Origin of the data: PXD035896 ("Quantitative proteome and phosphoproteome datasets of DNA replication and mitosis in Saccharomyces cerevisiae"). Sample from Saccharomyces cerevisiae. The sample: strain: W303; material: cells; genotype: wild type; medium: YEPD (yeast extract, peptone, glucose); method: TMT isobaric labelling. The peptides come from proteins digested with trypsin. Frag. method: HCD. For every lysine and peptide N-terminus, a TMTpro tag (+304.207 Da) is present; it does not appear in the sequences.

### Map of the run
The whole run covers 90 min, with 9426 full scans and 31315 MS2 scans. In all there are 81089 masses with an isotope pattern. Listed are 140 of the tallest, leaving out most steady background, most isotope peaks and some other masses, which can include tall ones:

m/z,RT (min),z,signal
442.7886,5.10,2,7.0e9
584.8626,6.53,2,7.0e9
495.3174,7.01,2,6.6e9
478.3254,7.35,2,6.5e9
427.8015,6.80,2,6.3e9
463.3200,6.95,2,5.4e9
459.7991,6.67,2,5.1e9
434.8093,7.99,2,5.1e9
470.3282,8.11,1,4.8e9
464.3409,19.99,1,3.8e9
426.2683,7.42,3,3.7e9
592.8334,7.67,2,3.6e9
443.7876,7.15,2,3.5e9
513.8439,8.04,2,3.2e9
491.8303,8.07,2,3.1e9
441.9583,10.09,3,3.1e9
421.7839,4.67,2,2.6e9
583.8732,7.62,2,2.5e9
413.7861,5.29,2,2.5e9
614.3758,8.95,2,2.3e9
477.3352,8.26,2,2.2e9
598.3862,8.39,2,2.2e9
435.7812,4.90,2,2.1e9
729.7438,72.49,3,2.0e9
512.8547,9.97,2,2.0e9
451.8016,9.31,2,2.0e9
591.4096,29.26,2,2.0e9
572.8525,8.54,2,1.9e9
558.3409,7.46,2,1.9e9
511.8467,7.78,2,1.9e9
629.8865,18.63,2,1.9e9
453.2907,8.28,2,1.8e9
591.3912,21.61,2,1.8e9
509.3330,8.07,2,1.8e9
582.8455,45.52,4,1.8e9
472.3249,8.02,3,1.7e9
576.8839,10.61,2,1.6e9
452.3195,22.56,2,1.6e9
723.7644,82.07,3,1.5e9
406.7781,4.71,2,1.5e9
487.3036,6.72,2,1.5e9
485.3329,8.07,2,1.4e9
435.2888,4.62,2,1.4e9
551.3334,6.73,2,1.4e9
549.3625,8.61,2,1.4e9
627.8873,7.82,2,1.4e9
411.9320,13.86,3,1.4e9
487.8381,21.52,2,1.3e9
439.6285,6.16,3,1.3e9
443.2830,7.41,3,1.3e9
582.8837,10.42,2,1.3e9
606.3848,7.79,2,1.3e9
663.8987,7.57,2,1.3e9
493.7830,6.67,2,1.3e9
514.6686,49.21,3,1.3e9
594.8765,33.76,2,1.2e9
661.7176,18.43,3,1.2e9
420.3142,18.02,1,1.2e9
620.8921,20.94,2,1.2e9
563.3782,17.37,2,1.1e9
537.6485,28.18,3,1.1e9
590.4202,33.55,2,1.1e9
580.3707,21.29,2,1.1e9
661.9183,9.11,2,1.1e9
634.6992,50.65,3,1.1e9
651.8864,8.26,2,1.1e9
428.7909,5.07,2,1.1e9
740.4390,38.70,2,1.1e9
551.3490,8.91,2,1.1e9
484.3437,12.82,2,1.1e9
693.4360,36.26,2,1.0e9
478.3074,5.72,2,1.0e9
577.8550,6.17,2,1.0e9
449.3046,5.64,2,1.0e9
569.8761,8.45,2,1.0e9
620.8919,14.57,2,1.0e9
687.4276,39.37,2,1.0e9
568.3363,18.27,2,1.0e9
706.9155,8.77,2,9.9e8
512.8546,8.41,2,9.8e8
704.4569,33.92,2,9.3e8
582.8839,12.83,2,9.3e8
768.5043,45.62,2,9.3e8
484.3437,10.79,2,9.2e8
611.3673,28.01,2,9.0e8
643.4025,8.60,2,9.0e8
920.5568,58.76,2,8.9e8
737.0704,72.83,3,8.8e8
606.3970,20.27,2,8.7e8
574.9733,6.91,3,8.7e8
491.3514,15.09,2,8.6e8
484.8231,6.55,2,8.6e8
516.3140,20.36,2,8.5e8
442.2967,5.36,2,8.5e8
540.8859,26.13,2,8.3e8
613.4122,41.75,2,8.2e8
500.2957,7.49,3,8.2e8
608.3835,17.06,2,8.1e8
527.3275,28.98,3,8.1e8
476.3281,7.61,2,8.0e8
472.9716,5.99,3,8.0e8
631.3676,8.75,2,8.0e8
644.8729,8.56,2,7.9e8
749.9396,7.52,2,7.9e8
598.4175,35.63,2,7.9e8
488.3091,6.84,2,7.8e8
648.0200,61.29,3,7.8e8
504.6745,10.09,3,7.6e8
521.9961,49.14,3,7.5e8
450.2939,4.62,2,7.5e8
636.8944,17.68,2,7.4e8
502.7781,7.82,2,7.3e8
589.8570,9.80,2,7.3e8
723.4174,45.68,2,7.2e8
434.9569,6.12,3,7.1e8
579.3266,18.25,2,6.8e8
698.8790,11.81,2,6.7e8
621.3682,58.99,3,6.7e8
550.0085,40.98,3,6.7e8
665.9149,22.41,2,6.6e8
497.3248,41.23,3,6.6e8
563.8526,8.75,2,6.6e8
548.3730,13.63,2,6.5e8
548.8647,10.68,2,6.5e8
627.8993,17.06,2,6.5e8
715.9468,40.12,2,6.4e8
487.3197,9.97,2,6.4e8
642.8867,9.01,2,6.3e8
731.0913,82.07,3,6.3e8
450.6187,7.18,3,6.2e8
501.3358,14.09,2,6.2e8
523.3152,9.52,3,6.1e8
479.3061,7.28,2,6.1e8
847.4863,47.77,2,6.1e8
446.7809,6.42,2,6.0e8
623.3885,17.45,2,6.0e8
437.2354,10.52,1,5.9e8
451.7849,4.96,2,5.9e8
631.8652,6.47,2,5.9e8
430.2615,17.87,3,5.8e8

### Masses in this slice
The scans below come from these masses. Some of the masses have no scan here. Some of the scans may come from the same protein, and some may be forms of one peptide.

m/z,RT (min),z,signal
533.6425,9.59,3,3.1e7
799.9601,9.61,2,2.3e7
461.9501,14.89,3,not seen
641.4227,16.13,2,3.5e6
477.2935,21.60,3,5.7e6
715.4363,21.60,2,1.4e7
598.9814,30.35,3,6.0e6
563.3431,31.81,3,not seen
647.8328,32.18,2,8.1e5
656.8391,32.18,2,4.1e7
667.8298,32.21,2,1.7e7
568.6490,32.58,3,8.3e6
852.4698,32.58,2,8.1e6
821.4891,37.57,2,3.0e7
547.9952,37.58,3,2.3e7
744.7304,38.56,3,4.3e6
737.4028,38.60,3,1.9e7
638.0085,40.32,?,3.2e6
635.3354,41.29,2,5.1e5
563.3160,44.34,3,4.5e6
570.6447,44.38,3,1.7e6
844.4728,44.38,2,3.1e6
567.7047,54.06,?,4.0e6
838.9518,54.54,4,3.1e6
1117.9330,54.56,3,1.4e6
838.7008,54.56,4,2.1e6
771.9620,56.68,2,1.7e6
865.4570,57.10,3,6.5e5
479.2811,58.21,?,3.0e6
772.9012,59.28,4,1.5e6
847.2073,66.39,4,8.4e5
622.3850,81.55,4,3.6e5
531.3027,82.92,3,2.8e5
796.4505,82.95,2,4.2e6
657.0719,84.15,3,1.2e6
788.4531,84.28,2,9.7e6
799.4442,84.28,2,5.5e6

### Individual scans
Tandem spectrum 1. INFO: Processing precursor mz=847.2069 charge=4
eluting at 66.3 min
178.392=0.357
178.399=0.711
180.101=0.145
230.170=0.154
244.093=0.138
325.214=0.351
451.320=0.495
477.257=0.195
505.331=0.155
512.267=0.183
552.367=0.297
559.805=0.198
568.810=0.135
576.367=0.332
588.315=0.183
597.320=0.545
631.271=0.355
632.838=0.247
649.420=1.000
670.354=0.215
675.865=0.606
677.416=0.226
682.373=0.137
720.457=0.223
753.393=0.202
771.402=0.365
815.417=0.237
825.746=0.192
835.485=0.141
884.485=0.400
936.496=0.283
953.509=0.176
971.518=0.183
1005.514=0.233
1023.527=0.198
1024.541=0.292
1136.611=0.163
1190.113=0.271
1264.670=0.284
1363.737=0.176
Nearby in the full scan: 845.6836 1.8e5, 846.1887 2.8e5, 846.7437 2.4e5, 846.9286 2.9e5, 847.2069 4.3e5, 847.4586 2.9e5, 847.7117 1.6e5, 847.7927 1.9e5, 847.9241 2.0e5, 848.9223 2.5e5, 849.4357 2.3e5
What each peak is: y1 451.320; y2 552.367; y3 649.420; y3²⁺ 325.214; y4 720.457; y5 835.485; y10²⁺ 675.865; b2 505.331; b3 576.367; b4 677.416; b7 936.496; b8 1023.527; b9 1136.611; b11 1264.670; b12 1363.737; b8-H2O 1005.514; internal-PPYSAD 631.271
Best candidate: SLATSGDSLGAVQLLTTDPPYSADAPTK at M+1, firm

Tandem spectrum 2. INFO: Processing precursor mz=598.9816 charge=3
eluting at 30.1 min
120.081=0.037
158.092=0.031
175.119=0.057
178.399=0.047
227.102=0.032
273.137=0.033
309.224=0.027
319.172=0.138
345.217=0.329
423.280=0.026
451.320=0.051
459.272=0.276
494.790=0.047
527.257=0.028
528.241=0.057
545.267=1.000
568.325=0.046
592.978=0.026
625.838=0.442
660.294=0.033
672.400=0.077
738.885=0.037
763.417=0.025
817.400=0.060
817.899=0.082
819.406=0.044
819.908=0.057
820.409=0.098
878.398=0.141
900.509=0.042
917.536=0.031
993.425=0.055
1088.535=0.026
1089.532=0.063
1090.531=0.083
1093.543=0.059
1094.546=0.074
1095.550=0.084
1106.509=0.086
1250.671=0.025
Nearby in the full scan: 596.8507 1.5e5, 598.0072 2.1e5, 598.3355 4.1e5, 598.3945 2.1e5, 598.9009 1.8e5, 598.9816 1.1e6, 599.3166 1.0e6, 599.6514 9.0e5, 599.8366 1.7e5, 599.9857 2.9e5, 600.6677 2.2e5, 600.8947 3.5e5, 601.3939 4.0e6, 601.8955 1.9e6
What each peak is: y1 175.119; y3 319.172; y5 545.267; y5²⁺ 273.137; y6 660.294; y8 878.398; y9 993.425; y10 1106.509; b3²⁺ 345.217; b5 917.536; b5²⁺ 459.272; b6²⁺ 494.790; b7²⁺ 568.325; b8 1250.671; b8²⁺ 625.838; b10²⁺ 738.885; y1-NH3 158.092; y5-H2O 527.257; y5-NH3 528.241; b3-NH3 672.400; b5-NH3 900.509; prec-H2O³⁺ 592.978; internal-PE 227.102; Imm-F 120.081
Best candidate: RIDIDAFDPESGR, firm

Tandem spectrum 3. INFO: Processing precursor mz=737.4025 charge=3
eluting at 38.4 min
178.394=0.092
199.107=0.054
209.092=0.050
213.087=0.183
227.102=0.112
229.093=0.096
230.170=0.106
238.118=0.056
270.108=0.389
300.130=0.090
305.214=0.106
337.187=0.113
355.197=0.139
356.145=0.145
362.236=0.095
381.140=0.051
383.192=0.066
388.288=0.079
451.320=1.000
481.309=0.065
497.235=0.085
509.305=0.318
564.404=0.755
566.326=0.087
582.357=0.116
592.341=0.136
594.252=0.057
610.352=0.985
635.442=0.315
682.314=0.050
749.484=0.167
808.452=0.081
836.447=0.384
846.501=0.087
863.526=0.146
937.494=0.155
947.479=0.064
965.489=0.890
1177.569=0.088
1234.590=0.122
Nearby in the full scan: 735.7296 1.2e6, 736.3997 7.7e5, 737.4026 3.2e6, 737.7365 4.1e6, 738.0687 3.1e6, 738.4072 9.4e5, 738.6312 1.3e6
What each peak is: y1 451.320; y2 564.404; y3 635.442; y4 749.484; y5 863.526; b1 362.236; b2 509.305; b3 610.352; b5 836.447; b6 965.489; b8 1177.569; b9 1234.590; y5-NH3 846.501; y8-NH3²⁺ 566.326; b3-H2O 592.341; b6-H2O 947.479; a2 481.309; a3 582.357; a5 808.452; a6 937.494; internal-TP 199.107; internal-PE-H2O 209.092; internal-PD 213.087; internal-PE 227.102; internal-NN 229.093; internal-PDG 270.108; internal-NNA 300.130; internal-PEE 356.145; internal-PDGL 383.192; internal-PDGLN 497.235; tag ion 305.214
Best candidate: GFTPEEPDGLNNALK, firm

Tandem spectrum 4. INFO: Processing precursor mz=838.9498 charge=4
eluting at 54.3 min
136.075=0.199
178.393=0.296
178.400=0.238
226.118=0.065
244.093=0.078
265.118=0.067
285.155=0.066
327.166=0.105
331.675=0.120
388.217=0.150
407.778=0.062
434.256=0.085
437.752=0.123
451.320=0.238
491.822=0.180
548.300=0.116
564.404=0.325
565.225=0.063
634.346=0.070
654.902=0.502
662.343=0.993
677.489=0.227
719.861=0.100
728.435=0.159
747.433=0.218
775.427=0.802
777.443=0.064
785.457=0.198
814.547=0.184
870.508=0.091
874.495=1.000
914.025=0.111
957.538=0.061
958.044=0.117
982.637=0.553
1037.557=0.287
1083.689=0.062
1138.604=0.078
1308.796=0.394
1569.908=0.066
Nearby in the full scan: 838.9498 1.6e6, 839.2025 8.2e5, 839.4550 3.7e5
What each peak is: y1 451.320; y2 564.404; y3 677.489; y4 814.547; y4²⁺ 407.778; y6 982.637; y6²⁺ 491.822; y7 1083.689; y9 1308.796; y9²⁺ 654.902; y10²⁺ 728.435; y11 1569.908; y11²⁺ 785.457; y13²⁺ 870.508; y14²⁺ 914.025; y15²⁺ 957.538; b1 434.256; b2 548.300; b3 662.343; b4 775.427; b5 874.495; b6 1037.557; b7 1138.604; a3 634.346; a4 747.433; internal-PQ 226.118; internal-NE 244.093; internal-YT 265.118; internal-GIN 285.155; internal-PQT 327.166; Imm-Y 136.075; y15²⁺ M+1 958.044
Best candidate: ENNIVYTGNESSGINFPQTPAHLLK at M+1, good

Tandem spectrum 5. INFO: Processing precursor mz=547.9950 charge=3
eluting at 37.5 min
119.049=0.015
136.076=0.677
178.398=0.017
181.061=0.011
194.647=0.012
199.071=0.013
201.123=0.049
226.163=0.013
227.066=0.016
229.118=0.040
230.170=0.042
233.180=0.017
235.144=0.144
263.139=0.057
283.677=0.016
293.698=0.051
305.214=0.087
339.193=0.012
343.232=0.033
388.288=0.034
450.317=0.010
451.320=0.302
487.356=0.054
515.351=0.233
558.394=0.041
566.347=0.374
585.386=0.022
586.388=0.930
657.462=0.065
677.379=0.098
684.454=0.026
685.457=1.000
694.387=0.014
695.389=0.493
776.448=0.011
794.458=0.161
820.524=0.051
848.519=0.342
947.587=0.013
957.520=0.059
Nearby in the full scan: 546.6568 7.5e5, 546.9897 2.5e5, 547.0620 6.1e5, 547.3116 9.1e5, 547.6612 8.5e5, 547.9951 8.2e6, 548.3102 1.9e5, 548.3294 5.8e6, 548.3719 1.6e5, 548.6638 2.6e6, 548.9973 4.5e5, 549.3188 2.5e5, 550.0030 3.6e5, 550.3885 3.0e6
What each peak is: y1 451.320; y1²⁺ 226.163; y2 566.347; y2²⁺ 283.677; y3 695.389; y4 794.458; y5 957.520; b2 515.351; b3 586.388; b4 685.457; b5 848.519; b6 947.587; y3-H2O 677.379; y3-H2O²⁺ 339.193; y4-H2O 776.448; a2 487.356; a3 558.394; a4 657.462; a5 820.524; internal-VE-CO 201.123; internal-VE 229.118; internal-VY-CO 235.144; internal-VY 263.139; Imm-Y 136.076; tag ion 305.214
Best candidate: PIAVYVEDK, firm

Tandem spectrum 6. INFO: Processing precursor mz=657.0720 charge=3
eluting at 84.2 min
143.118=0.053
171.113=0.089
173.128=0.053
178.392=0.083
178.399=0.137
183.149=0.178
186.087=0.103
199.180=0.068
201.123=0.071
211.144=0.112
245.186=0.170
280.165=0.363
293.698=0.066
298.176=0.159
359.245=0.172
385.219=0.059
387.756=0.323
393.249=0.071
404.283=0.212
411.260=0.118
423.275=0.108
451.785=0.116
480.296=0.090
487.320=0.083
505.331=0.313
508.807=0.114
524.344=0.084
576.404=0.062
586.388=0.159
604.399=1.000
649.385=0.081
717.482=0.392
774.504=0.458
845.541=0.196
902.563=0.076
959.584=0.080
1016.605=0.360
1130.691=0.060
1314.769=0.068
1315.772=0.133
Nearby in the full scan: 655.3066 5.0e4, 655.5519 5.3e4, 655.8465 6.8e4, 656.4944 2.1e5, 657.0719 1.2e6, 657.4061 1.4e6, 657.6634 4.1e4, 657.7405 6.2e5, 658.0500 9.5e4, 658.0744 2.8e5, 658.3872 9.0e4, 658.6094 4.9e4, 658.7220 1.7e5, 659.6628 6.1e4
What each peak is: y2 245.186; b1 404.283; b2 505.331; b3 604.399; b4 717.482; b5 774.504; b6 845.541; b7 902.563; b8 959.584; b9 1016.605; b12 1314.769; b2-H2O 487.320; b3-H2O 586.388; a3 576.404; internal-LG-CO 143.118; internal-LG 171.113; internal-TV-CO 173.128; internal-PL-CO 183.149; internal-GQ 186.087; internal-TV 201.123; internal-PL 211.144; internal-PLS-H2O 280.165; internal-PLS 298.176; internal-PLSL 411.260; internal-PLSLL 524.344
Best candidate: VTVLGAGGGIGQPLSLLL, firm

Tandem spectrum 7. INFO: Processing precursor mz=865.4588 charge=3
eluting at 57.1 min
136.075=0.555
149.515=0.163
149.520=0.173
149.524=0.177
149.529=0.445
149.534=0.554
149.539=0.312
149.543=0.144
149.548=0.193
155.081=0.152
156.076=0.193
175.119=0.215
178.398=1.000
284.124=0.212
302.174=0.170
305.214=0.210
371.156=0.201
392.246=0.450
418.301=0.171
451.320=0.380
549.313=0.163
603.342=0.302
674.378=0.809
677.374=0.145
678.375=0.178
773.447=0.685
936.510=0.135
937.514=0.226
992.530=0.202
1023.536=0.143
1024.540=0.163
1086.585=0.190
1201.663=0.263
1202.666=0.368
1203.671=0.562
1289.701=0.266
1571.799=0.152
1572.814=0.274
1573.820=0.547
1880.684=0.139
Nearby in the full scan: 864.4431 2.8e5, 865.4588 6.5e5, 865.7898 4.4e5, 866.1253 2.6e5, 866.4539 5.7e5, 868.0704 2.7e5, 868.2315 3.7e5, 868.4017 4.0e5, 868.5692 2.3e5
What each peak is: y1 175.119; y4 549.313; y5 677.374; y10 1201.663; b1 392.246; b3 603.342; b4 674.378; b5 773.447; b6 936.510; b7 1023.536; internal-PGE 284.124; internal-SPGE 371.156; Imm-Y 136.075; tag ion 305.214; b7 M+1 1024.540; y10 M+1 1202.666
Best candidate: SPNAVYSPGESPLNTVQLFNR, firm

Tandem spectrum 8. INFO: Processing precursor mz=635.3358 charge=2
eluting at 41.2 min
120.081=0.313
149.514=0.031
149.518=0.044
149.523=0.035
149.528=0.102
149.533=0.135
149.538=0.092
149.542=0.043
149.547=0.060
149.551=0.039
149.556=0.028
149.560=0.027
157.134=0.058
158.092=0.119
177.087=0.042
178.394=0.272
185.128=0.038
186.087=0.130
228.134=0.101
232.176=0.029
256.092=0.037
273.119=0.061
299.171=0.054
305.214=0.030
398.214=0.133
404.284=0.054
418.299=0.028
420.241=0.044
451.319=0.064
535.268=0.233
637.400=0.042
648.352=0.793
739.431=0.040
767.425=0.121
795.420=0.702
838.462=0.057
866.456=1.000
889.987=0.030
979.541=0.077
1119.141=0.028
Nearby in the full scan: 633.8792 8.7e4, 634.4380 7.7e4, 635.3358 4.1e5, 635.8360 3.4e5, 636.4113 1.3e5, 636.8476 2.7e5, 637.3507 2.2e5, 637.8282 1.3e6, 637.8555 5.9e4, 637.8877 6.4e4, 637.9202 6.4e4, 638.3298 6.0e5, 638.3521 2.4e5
What each peak is: y2 177.087; b1 420.241; b2 535.268; b3 648.352; b4 795.420; b5 866.456; b6 979.541; y3-H2O 273.119; a4 767.425; a5 838.462; internal-AI-CO 157.134; internal-NA-CO 158.092; internal-AI 185.128; internal-NA 186.087; internal-IN 228.134; internal-AIN 299.171; Imm-F 120.081; tag ion 305.214
Best candidate: DDLFAINAS, firm

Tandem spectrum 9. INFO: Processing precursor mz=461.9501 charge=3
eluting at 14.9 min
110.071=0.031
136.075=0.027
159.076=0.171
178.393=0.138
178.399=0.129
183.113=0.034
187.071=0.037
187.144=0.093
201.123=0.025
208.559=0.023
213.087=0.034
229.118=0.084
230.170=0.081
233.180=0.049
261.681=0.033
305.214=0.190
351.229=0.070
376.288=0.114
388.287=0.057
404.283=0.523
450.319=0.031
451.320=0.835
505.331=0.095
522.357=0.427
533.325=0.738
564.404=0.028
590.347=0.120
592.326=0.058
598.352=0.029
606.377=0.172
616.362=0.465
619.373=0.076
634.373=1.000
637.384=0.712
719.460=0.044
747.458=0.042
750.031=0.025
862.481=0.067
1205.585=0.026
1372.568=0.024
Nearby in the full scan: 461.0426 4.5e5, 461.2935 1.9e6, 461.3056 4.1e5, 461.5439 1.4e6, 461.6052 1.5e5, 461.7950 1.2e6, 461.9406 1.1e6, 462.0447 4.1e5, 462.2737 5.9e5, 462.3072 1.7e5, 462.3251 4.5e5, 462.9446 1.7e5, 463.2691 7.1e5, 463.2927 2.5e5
What each peak is: y1 451.320; y2 522.357; y2²⁺ 261.681; y3 637.384; b1 404.283; b2 533.325; b3 634.373; b4 747.458; b5 862.481; y3-H2O 619.373; b3-H2O 616.362; a1 376.288; a2 505.331; a3 606.377; a4 719.460; internal-DA-CO 159.076; internal-DA 187.071; internal-ID-CO 201.123; internal-ID 229.118; tag ion 305.214
Best candidate: VETIDAK, firm

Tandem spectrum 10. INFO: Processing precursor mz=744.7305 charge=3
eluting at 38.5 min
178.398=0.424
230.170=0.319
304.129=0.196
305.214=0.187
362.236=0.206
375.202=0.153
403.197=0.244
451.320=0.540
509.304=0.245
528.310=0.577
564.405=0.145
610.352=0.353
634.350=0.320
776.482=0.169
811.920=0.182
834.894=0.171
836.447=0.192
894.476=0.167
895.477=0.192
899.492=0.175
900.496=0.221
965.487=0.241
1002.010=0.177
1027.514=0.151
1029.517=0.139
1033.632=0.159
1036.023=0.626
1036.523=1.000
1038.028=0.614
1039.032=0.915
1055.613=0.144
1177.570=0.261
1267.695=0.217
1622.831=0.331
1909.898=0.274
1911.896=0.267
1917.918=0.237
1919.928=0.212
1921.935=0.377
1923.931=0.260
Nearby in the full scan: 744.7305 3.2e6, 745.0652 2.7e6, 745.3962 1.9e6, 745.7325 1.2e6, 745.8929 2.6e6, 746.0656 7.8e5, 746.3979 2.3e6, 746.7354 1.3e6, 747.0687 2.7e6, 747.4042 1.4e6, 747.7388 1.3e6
What each peak is: none
Best candidate: no confident match

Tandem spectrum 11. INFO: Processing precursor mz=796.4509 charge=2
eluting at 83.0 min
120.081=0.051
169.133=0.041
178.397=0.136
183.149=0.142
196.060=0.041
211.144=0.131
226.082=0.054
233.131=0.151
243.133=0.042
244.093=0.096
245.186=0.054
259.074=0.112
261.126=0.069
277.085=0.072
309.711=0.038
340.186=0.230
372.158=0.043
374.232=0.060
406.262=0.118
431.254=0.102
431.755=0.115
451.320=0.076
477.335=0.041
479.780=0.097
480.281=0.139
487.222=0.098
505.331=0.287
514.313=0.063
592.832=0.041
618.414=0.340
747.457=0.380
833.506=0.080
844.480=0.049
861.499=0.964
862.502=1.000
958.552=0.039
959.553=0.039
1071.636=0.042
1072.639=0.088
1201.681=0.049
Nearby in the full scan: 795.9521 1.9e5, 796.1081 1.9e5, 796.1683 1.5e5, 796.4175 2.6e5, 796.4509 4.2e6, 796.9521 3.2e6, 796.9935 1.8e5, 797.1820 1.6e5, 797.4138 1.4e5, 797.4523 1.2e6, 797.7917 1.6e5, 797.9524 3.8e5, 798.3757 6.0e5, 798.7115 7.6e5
What each peak is: y2 245.186; b1 406.262; b2 505.331; b3 618.414; b4 747.457; b5 861.499; b6 958.552; b7 1071.636; b5-NH3 844.480; a2 477.335; a5 833.506; internal-PLE 340.186; internal-PLEM[Oxidation] 487.222; b5 M+1 862.502; b6 M+1 959.553
Best candidate: TVIENPLEM[Oxidation]LL, firm

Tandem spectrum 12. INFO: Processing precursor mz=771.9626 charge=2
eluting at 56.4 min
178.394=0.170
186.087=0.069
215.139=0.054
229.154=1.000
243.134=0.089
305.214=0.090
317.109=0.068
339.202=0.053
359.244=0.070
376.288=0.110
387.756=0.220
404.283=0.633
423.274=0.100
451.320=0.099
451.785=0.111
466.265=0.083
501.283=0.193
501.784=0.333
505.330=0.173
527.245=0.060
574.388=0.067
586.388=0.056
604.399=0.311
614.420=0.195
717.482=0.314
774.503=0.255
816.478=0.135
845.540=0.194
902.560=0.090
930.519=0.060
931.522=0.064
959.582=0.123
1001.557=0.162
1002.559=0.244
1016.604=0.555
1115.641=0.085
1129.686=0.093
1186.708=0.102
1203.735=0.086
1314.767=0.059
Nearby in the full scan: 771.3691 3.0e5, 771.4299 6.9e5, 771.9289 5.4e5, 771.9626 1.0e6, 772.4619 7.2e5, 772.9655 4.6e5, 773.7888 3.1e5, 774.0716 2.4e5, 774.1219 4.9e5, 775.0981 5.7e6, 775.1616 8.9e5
Relative to scan 6, this peptide measures about 426.28 Da lighter. Recurring here: scan 6's b3, b4, b5, b6, b7, b8, b9 and b12.
What each peak is: y2 229.154; b1 404.283; b2 505.330; b3 604.399; b4 717.482; b5 774.503; b6 845.540; b7 902.560; b8 959.582; b9 1016.604; b10 1129.686; b11 1186.708; b12 1314.767; y3-H2O 339.202; b3-H2O 586.388; a1 376.288; internal-GQ 186.087; tag ion 305.214
Best candidate: VTVLGAGGGIGQPL, firm

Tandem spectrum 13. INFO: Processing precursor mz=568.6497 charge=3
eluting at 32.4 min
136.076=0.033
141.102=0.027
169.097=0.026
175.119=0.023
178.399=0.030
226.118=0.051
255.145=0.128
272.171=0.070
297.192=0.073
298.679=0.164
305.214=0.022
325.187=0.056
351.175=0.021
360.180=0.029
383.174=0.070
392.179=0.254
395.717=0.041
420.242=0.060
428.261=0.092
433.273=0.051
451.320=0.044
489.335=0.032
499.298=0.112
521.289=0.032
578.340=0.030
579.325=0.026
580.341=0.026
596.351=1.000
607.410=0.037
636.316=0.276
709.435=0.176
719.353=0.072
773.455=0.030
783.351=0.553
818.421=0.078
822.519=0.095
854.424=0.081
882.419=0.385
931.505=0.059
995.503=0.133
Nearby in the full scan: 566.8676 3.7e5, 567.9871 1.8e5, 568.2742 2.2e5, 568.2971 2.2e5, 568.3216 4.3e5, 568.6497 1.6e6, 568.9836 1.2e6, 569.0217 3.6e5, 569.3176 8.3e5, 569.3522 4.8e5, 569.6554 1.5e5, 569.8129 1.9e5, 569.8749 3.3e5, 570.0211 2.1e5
What each peak is: y1 175.119; y2 272.171; y4 428.261; y5 499.298; y6 596.351; y6²⁺ 298.679; y7 709.435; y8 822.519; b1 420.242; b2 521.289; b3 636.316; b4 783.351; b5 882.419; b6 995.503; y2-NH3 255.145; y6-NH3 579.325; b4-CH4SO 719.353; b5-CH4SO 818.421; b6-CH4SO 931.505; a5 854.424; internal-PA-CO 141.102; internal-PA 169.097; internal-PAG 226.118; internal-PAGV 325.187; tag ion 305.214
Best candidate: DTDM[Oxidation]VLIPAGVPR, firm

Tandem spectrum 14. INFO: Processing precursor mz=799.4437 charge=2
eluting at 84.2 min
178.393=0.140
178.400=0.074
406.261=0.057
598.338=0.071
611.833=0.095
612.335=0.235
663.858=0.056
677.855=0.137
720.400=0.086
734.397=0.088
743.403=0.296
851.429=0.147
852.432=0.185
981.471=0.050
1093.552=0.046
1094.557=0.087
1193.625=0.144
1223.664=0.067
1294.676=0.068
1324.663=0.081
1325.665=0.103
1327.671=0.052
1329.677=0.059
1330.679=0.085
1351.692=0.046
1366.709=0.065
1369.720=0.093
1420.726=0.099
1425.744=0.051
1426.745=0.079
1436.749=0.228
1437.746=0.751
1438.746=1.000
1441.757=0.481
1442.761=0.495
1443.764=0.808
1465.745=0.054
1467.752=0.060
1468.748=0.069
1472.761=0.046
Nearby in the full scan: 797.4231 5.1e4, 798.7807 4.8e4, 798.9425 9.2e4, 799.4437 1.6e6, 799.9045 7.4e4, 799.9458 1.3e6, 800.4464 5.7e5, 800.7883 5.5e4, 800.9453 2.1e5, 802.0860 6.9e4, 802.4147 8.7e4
What each peak is: y7 851.429; y9 1093.552; b1 406.261
Best candidate: TVIENPLEMLL with a sodium ion in place of a proton (+21.982 Da) (unlocalised), tentative

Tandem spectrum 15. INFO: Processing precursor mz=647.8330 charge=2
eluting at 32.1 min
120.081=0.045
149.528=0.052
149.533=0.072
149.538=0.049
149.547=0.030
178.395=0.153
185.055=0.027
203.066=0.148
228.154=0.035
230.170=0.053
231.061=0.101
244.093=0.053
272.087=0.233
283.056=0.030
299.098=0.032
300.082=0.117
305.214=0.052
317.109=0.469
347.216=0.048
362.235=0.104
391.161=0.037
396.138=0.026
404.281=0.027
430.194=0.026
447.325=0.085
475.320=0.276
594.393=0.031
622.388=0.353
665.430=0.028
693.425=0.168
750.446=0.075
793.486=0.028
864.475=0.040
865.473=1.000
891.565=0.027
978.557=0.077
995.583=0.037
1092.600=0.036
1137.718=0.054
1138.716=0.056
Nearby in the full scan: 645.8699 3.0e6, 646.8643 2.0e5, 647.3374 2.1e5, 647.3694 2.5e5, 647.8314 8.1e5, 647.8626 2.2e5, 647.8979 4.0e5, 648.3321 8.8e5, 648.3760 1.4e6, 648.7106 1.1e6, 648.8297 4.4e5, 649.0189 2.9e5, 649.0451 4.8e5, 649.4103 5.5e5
What each peak is: y2 203.066; y3 317.109; y4 430.194; b1 362.235; b2 475.320; b3 622.388; b4 693.425; b5 750.446; b6 865.473; b7 978.557; b8 1092.600; y2-H2O 185.055; y3-H2O 299.098; y3-NH3 300.082; a2 447.325; a3 594.393; a4 665.430; internal-AGD 244.093; internal-FAGD 391.161; Imm-F 120.081; tag ion 305.214
Best candidate: GIFAGDINS[Dehydrated]D, fair; GIFAGDINSD[Dehydrated], speculative
The peaks do not settle the modification site.

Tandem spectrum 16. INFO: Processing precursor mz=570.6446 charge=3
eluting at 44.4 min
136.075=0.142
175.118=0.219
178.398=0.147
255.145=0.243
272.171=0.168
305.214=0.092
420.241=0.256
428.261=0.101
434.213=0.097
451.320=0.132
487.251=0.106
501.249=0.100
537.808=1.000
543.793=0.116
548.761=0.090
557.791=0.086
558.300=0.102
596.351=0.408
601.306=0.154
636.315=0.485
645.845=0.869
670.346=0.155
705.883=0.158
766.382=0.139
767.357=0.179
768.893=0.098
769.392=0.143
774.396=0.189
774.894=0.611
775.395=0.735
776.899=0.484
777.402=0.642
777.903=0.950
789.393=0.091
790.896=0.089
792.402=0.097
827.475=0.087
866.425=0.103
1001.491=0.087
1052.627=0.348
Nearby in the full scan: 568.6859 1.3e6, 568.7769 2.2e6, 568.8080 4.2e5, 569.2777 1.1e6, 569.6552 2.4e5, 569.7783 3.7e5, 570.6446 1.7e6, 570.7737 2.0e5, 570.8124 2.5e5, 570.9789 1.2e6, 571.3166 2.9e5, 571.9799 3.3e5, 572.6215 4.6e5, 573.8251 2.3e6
What each peak is: none
Best candidate: unassigned

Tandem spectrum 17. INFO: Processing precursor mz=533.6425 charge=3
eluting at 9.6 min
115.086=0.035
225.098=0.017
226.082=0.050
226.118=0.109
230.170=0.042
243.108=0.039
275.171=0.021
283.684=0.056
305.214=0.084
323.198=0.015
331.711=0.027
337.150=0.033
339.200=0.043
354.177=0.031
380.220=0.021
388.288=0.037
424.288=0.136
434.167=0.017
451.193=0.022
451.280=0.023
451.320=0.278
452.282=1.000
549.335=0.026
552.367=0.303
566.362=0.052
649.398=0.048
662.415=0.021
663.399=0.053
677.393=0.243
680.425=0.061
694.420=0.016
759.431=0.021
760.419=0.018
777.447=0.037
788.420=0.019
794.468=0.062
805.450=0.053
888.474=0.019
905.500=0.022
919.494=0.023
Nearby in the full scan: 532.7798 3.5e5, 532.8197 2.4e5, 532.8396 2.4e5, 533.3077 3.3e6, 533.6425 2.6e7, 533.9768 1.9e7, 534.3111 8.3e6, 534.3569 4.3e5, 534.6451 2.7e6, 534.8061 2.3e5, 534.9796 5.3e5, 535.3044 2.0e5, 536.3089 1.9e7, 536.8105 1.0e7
What each peak is: y1 451.320; y2 552.367; y3 680.425; y4 794.468; b1 452.282; b2 549.335; b3 677.393; b4 805.450; b5 919.494; y3-H2O 662.415; y3-NH3 663.399; y3-H2O²⁺ 331.711; y4-NH3 777.447; y5-NH3 905.500; b4-NH3 788.420; a1 424.288; a3 649.398; internal-PQ 226.118; internal-QN 243.108; internal-PQQ 354.177; tag ion 305.214
Best candidate: FPQQNQTK, firm

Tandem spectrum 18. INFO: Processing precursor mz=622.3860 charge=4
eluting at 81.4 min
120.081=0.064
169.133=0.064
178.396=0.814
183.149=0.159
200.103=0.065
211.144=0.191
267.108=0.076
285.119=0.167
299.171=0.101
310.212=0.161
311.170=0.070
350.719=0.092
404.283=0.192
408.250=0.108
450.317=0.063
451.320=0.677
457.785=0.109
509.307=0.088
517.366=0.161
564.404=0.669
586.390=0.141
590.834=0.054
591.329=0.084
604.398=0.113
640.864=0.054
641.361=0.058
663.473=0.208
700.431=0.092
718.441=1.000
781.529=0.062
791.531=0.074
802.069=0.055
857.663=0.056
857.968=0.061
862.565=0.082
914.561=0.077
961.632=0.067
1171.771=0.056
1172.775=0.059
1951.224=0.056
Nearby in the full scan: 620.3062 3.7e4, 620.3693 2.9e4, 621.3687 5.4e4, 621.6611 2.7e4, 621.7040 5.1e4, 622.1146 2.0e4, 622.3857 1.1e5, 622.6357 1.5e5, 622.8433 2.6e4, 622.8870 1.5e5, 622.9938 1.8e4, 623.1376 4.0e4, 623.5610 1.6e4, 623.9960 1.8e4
What each peak is: y1 451.320; y2 564.404; y3 663.473; y4 791.531; y5 862.565; y6 961.632; y8 1171.771; y8²⁺ 586.390; b1 404.283; b2 517.366; b3 604.398; b4 718.441; b6 914.561; b4-H2O 700.431; internal-PI-CO 183.149; internal-AQ 200.103; internal-PI 211.144; internal-VAQ 299.171; internal-VPI 310.212; internal-NPV 311.170; internal-PIVAQ 509.307; y8 M+1 1172.775
Best candidate: VISNPVNSTVPIVAQVLK, firm

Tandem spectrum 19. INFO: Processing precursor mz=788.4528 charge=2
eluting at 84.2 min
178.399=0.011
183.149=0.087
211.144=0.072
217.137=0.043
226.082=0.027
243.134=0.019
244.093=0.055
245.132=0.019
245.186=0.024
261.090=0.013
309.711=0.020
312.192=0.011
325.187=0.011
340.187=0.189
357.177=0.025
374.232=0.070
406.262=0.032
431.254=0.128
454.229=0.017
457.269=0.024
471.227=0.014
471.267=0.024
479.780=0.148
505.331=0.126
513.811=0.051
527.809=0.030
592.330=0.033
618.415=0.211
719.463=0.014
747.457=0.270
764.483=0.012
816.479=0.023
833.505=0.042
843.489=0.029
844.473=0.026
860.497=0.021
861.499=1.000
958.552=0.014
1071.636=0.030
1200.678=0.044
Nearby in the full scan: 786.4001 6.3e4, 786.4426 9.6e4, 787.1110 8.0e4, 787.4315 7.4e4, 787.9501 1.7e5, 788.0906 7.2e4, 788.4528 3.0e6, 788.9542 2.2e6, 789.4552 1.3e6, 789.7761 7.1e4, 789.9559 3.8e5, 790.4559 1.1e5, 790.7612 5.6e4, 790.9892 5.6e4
Compared with scan 11, this peptide measures about 16.00 Da lighter. The peaks in common include scan 11's b1, b2, b3, b4, b5, b6, b7 and y2.
What each peak is: y2 245.186; b1 406.262; b2 505.331; b3 618.415; b4 747.457; b5 861.499; b6 958.552; b7 1071.636; b8 1200.678; b5-H2O 843.489; b5-NH3 844.473; a4 719.463; a5 833.505; internal-PL-CO 183.149; internal-PL 211.144; internal-ML-CO 217.137; internal-EN-H2O 226.082; internal-IE 243.134; internal-EN 244.093; internal-ML 245.132; internal-EM 261.090; internal-NPL 325.187; internal-PLE 340.187; internal-IEN 357.177; internal-IENP 454.229; internal-PLEM 471.227
Best candidate: TVIENPLEMLL, firm

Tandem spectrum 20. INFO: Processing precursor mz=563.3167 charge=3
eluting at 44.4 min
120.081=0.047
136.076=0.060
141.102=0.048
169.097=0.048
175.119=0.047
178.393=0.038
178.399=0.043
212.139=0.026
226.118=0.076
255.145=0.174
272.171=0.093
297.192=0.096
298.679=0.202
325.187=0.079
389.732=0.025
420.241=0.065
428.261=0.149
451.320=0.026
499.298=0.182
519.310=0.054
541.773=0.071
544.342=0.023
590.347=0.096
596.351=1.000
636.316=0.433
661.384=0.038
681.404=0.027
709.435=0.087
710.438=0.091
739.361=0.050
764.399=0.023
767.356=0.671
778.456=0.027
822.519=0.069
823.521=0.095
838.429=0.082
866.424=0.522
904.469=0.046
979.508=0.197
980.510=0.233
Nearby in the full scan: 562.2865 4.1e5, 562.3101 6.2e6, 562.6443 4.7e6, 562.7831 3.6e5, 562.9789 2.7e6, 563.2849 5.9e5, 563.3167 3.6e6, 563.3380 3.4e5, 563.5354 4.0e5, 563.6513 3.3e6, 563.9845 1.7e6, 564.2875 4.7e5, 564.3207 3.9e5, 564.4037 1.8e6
Relative to scan 13, this peptide measures about 16.00 Da lighter. The peaks in common include that scan's y1, y2, y4, y5, y6, y6²⁺, y7 and y8. Moved by the same mass: that scan's b4 to 767.356, b5 to 866.424, b6 to 979.508.
What each peak is: y1 175.119; y2 272.171; y4 428.261; y5 499.298; y6 596.351; y6²⁺ 298.679; y7 709.435; y8 822.519; b1 420.241; b3 636.316; b4 767.356; b5 866.424; b6 979.508; y2-NH3 255.145; a4 739.361; a5 838.429; internal-PA-CO 141.102; internal-PA 169.097; internal-PAG 226.118; internal-PAGV 325.187; b6 M+1 980.510
Best candidate: DTDMVLIPAGVPR, firm

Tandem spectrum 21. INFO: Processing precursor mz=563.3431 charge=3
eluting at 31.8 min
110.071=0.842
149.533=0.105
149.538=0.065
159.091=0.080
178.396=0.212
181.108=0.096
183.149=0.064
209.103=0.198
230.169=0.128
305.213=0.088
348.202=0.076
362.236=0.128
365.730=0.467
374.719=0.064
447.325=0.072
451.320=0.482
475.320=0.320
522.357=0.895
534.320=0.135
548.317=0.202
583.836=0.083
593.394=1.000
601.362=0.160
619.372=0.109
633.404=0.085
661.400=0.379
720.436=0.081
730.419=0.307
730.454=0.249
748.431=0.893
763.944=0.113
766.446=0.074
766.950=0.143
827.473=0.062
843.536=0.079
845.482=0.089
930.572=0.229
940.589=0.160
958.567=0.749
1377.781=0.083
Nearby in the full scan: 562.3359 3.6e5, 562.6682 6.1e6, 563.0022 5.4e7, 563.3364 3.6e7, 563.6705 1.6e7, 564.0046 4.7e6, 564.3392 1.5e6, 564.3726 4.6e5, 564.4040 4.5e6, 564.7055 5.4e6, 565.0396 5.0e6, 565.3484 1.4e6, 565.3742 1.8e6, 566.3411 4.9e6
What each peak is: y1 451.320; y2 522.357; y3 593.394; y4 730.454; y4²⁺ 365.730; y5 843.536; y6 940.589; b1 362.236; b2 475.320; b3 661.400; b4 748.431; b5 845.482; b6 958.567; b7²⁺ 548.317; b8²⁺ 583.836; b4-H2O 730.419; b5-H2O 827.473; a2 447.325; a3 633.404; a4 720.436; a6 930.572; internal-HA-CO 181.108; internal-HA 209.103; internal-PLH 348.202; Imm-H 110.071; Imm-W 159.091; tag ion 305.213
Best candidate: GIWSPLHAAK, firm

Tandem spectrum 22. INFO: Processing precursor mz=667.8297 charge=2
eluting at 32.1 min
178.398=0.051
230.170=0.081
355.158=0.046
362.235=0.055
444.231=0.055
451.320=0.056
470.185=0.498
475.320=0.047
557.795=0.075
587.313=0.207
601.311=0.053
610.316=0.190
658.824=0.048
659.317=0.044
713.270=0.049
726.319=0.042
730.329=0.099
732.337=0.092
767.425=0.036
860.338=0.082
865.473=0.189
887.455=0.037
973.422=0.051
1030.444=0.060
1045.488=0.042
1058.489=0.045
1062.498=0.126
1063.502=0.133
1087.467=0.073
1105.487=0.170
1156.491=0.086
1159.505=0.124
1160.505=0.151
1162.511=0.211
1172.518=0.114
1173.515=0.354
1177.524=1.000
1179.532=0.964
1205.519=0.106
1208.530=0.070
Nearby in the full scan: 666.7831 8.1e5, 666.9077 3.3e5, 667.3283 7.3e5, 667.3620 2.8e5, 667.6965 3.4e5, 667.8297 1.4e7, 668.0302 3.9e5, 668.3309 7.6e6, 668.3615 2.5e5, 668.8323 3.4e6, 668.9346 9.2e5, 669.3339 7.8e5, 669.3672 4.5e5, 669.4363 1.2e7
What each peak is: y4 470.185; y7 713.270; y8 860.338; y9 973.422; b1 362.235; b2 475.320; b6 865.473; prec-H2O²⁺ 658.824; prec-NH3²⁺ 659.317
Best candidate: GIFAGDINSD, carrying a sodium ion in place of a proton (+21.982 Da) at an undetermined site, tentative

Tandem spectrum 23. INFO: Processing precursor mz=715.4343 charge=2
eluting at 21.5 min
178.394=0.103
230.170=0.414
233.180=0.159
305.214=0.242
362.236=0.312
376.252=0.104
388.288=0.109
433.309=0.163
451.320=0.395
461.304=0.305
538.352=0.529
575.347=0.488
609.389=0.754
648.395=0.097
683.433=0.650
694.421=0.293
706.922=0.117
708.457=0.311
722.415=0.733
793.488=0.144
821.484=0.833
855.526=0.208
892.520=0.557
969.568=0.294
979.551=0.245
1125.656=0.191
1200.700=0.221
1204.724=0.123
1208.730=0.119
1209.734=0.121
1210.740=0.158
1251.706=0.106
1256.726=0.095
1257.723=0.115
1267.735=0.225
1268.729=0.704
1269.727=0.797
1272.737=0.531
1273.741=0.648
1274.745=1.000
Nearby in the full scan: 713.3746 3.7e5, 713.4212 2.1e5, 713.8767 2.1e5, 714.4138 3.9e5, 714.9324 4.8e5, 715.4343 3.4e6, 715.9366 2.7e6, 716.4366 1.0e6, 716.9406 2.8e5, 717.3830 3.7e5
What each peak is: y1 451.320; y2 538.352; y3 609.389; y4 708.457; y5 855.526; y6 969.568; b1 362.236; b2 461.304; b3 575.347; b4 722.415; b5 821.484; b6 892.520; b7 979.551; a2 433.309; a4 694.421; a5 793.488; prec-NH3²⁺ 706.922; tag ion 305.214
Best candidate: GVNFVASK, firm

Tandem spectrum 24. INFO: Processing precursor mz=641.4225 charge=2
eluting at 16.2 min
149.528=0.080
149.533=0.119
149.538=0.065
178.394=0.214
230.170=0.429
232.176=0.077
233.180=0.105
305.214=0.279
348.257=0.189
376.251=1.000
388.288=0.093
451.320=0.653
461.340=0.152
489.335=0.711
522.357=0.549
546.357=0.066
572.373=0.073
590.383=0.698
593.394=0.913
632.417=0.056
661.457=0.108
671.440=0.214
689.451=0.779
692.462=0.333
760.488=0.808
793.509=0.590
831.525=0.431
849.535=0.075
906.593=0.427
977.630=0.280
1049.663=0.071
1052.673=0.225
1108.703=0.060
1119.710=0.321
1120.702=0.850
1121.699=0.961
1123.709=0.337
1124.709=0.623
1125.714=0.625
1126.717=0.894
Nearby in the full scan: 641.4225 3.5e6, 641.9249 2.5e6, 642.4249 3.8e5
What each peak is: y1 451.320; y2 522.357; y3 593.394; y4 692.462; y5 793.509; y6 906.593; b1 376.251; b2 489.335; b3 590.383; b4 689.451; b5 760.488; b6 831.525; b3-H2O 572.373; b4-H2O 671.440; a1 348.257; a2 461.340; a4 661.457; prec-H2O²⁺ 632.417; tag ion 305.214
Best candidate: AITVAAK, firm

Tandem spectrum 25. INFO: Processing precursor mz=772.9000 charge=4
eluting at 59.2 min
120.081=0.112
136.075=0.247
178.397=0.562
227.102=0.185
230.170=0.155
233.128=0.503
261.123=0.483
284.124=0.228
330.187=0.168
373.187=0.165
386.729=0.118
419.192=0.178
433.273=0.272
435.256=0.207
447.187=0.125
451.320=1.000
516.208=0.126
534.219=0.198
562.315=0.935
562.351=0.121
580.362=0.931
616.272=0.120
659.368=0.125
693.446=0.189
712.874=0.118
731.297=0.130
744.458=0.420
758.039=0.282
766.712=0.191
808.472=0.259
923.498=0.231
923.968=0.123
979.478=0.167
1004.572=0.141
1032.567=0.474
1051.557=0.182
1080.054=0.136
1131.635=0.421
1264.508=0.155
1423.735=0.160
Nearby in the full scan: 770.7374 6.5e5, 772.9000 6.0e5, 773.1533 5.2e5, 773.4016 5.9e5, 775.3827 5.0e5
What each peak is: y1 451.320; y2 580.362; y3 693.446; y4 808.472; y5 923.498; y6 1051.557; y9 1423.735; b1 433.273; b2 562.315; b3 659.368; b6 1032.567; b7 1131.635; y2-H2O 562.351; a6 1004.572; internal-EP 227.102; internal-PY-CO 233.128; internal-PY 261.123; internal-PEG 284.124; internal-PFQ 373.187; internal-PEGY 447.187; internal-PEGYS 534.219; internal-PFQQD 616.272; internal-PFQQDD 731.297; Imm-F 120.081; Imm-Y 136.075
Best candidate: QEPLPYVPEGYSPFQQDDIEK at M+1, firm

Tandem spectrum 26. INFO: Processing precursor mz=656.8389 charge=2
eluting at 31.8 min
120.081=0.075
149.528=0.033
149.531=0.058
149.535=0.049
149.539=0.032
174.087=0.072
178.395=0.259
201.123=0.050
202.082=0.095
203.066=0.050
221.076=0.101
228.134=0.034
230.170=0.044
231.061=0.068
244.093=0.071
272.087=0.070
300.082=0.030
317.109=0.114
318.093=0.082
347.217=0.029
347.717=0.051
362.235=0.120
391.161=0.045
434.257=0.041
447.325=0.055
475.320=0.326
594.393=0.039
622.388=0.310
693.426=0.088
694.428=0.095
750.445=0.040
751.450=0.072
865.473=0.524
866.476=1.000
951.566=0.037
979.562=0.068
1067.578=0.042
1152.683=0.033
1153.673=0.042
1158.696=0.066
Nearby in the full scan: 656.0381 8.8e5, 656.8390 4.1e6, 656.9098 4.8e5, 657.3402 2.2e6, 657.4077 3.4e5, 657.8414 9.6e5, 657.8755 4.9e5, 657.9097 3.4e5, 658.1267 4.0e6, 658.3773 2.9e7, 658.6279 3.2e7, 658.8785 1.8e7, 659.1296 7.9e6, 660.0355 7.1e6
What each peak is: y2 221.076; b1 362.235; b2 475.320; b3 622.388; b4 693.426; b5 750.445; b6 865.473; y2-H2O 203.066; y3-H2O 317.109; y3-NH3 318.093; a2 447.325; a3 594.393; internal-NS-CO 174.087; internal-NS 202.082; internal-IN 228.134; internal-AGD 244.093; internal-FAGD 391.161; Imm-F 120.081
Best candidate: GIFAGDINSD, firm

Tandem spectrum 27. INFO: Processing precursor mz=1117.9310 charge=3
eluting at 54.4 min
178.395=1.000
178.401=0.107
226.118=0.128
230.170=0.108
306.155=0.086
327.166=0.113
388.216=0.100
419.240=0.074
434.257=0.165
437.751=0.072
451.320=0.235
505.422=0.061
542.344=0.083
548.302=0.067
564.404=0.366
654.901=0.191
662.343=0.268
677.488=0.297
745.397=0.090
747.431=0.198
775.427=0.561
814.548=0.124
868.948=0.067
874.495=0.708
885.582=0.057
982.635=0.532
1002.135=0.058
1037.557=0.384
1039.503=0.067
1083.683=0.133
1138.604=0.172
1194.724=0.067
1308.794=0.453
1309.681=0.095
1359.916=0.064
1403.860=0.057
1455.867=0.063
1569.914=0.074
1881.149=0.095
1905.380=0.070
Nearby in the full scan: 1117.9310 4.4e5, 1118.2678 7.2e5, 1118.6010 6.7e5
What each peak is: y1 451.320; y2 564.404; y3 677.488; y4 814.548; y5 885.582; y6 982.635; y7 1083.683; y7²⁺ 542.344; y9 1308.794; y9²⁺ 654.901; y10 1455.867; y11 1569.914; b1 434.257; b2 548.302; b3 662.343; b4 775.427; b5 874.495; b6 1037.557; b7 1138.604; b9 1309.681; y8-NH3 1194.724; a4 747.431; internal-PQ 226.118; internal-PAH 306.155; internal-PQT 327.166; internal-PAHL 419.240
Best candidate: ENNIVYTGNESSGINFPQTPAHLLK, firm

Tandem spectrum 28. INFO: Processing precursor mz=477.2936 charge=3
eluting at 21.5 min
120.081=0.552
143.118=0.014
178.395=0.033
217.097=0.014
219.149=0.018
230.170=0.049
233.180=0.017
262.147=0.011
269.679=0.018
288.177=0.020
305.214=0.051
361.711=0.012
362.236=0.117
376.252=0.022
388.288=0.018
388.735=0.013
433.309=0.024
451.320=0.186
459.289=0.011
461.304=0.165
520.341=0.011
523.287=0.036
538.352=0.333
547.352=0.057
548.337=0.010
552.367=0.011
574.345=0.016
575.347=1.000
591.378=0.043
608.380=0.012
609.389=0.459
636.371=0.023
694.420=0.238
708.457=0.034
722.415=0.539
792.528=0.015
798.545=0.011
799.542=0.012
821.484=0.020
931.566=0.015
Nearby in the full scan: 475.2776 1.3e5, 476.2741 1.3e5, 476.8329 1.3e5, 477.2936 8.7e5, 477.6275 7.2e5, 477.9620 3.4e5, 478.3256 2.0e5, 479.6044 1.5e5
The same neutral mass as scan 23, at another charge and at about the same time. Recurring here: that scan's b2, b3, b4, b5, y1, y2, y3 and y4.
What each peak is: y1 451.320; y2 538.352; y2²⁺ 269.679; y3 609.389; y4 708.457; b1 362.236; b2 461.304; b3 575.347; b4 722.415; b5 821.484; y2-H2O 520.341; y3-H2O 591.378; a2 433.309; a3 547.352; a4 694.420; Imm-F 120.081; tag ion 305.214
Best candidate: GVNFVASK, firm

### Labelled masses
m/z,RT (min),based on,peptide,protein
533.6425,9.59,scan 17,FPQQNQTK,COX12
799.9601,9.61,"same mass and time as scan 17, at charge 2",FPQQNQTK,COX12
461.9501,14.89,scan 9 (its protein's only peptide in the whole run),VETIDAK,TMA22 (rests on one peptide)
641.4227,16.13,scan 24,AITVAAK,LAT1
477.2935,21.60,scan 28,GVNFVASK,MDH1
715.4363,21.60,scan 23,GVNFVASK,MDH1
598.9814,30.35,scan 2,RIDIDAFDPESGR,ARC15
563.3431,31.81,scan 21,GIWSPLHAAK,MRPL51
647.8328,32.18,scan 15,GIFAGDINS[Dehydrated]D (site uncertain),COX12
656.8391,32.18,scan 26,GIFAGDINSD,COX12
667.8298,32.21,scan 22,GIFAGDINSD with a sodium ion in place of a proton (+21.982 Da); the site is not settled (only a guess),"COX12, if the peptide is right"
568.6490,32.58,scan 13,DTDM[Oxidation]VLIPAGVPR,MDH1
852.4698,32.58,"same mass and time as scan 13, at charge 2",DTDM[Oxidation]VLIPAGVPR,MDH1
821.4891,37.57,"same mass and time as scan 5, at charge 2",PIAVYVEDK,LAT1
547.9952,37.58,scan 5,PIAVYVEDK,LAT1
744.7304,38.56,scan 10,unknown,-
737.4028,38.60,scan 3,GFTPEEPDGLNNALK,MDH1
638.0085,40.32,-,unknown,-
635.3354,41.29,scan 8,DDLFAINAS,MDH1
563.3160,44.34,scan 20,DTDMVLIPAGVPR,MDH1
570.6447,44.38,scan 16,unknown,-
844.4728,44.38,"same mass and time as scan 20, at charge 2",DTDMVLIPAGVPR,MDH1
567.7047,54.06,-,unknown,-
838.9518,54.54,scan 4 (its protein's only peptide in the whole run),ENNIVYTGNESSGINFPQTPAHLLK at M+1,PDS1 (rests on one peptide)
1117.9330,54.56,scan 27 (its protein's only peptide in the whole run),ENNIVYTGNESSGINFPQTPAHLLK,PDS1 (rests on one peptide)
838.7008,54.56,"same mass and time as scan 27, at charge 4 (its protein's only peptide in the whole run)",ENNIVYTGNESSGINFPQTPAHLLK,PDS1 (rests on one peptide)
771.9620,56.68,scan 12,VTVLGAGGGIGQPL,MDH1
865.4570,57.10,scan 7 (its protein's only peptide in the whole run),SPNAVYSPGESPLNTVQLFNR,SSK2 (rests on one peptide)
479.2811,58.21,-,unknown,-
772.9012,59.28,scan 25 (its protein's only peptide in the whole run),QEPLPYVPEGYSPFQQDDIEK at M+1,PDS1 (rests on one peptide)
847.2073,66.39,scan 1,SLATSGDSLGAVQLLTTDPPYSADAPTK at M+1,ARC15
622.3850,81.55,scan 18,VISNPVNSTVPIVAQVLK,MDH1
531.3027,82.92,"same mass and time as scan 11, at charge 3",TVIENPLEM[Oxidation]LL,LAT1
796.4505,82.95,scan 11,TVIENPLEM[Oxidation]LL,LAT1
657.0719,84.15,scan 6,VTVLGAGGGIGQPLSLLL,MDH1
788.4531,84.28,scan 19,TVIENPLEMLL,LAT1
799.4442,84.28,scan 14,TVIENPLEMLL + a sodium ion in place of a proton (+21.982 Da) (site open) (only a guess),"LAT1, if the peptide is right"

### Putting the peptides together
- Scans 1 and 2: 2 peptides of Actin-related protein 2/3 complex subunit 5 (ARC15, P40518). These scans cover residues 7-19 and 47-74 of its 154 residues.
- Scans 3, 6, 8, 12, 13, 18, 20, 23 and 28: 7 peptides of Malate dehydrogenase, mitochondrial (MDH1, P17505). These scans cover residues 20-37, 72-99, 106-114, 134-151 and 327-334 of its 334 residues.
- Scans 4, 25 and 27: 2 peptides of Securin (PDS1, P40316). These scans cover residues 9-33 and 266-286 of its 373 residues.
- Scans 5, 11, 19 and 24: 3 peptides of Dihydrolipoyllysine-residue acetyltransferase component of pyruvate dehydrogenase complex, mitochondrial (LAT1, P12695). These scans cover residues 105-113, 314-320 and 472-482 of its 482 residues. Scan 14 may belong here too.
- Scans 15, 17 and 26: 2 peptides of Cytochrome c oxidase subunit 12, mitochondrial (COX12, Q01519). These scans cover residues 18-25 and 74-83 of its 83 residues. Scan 22 may belong here too.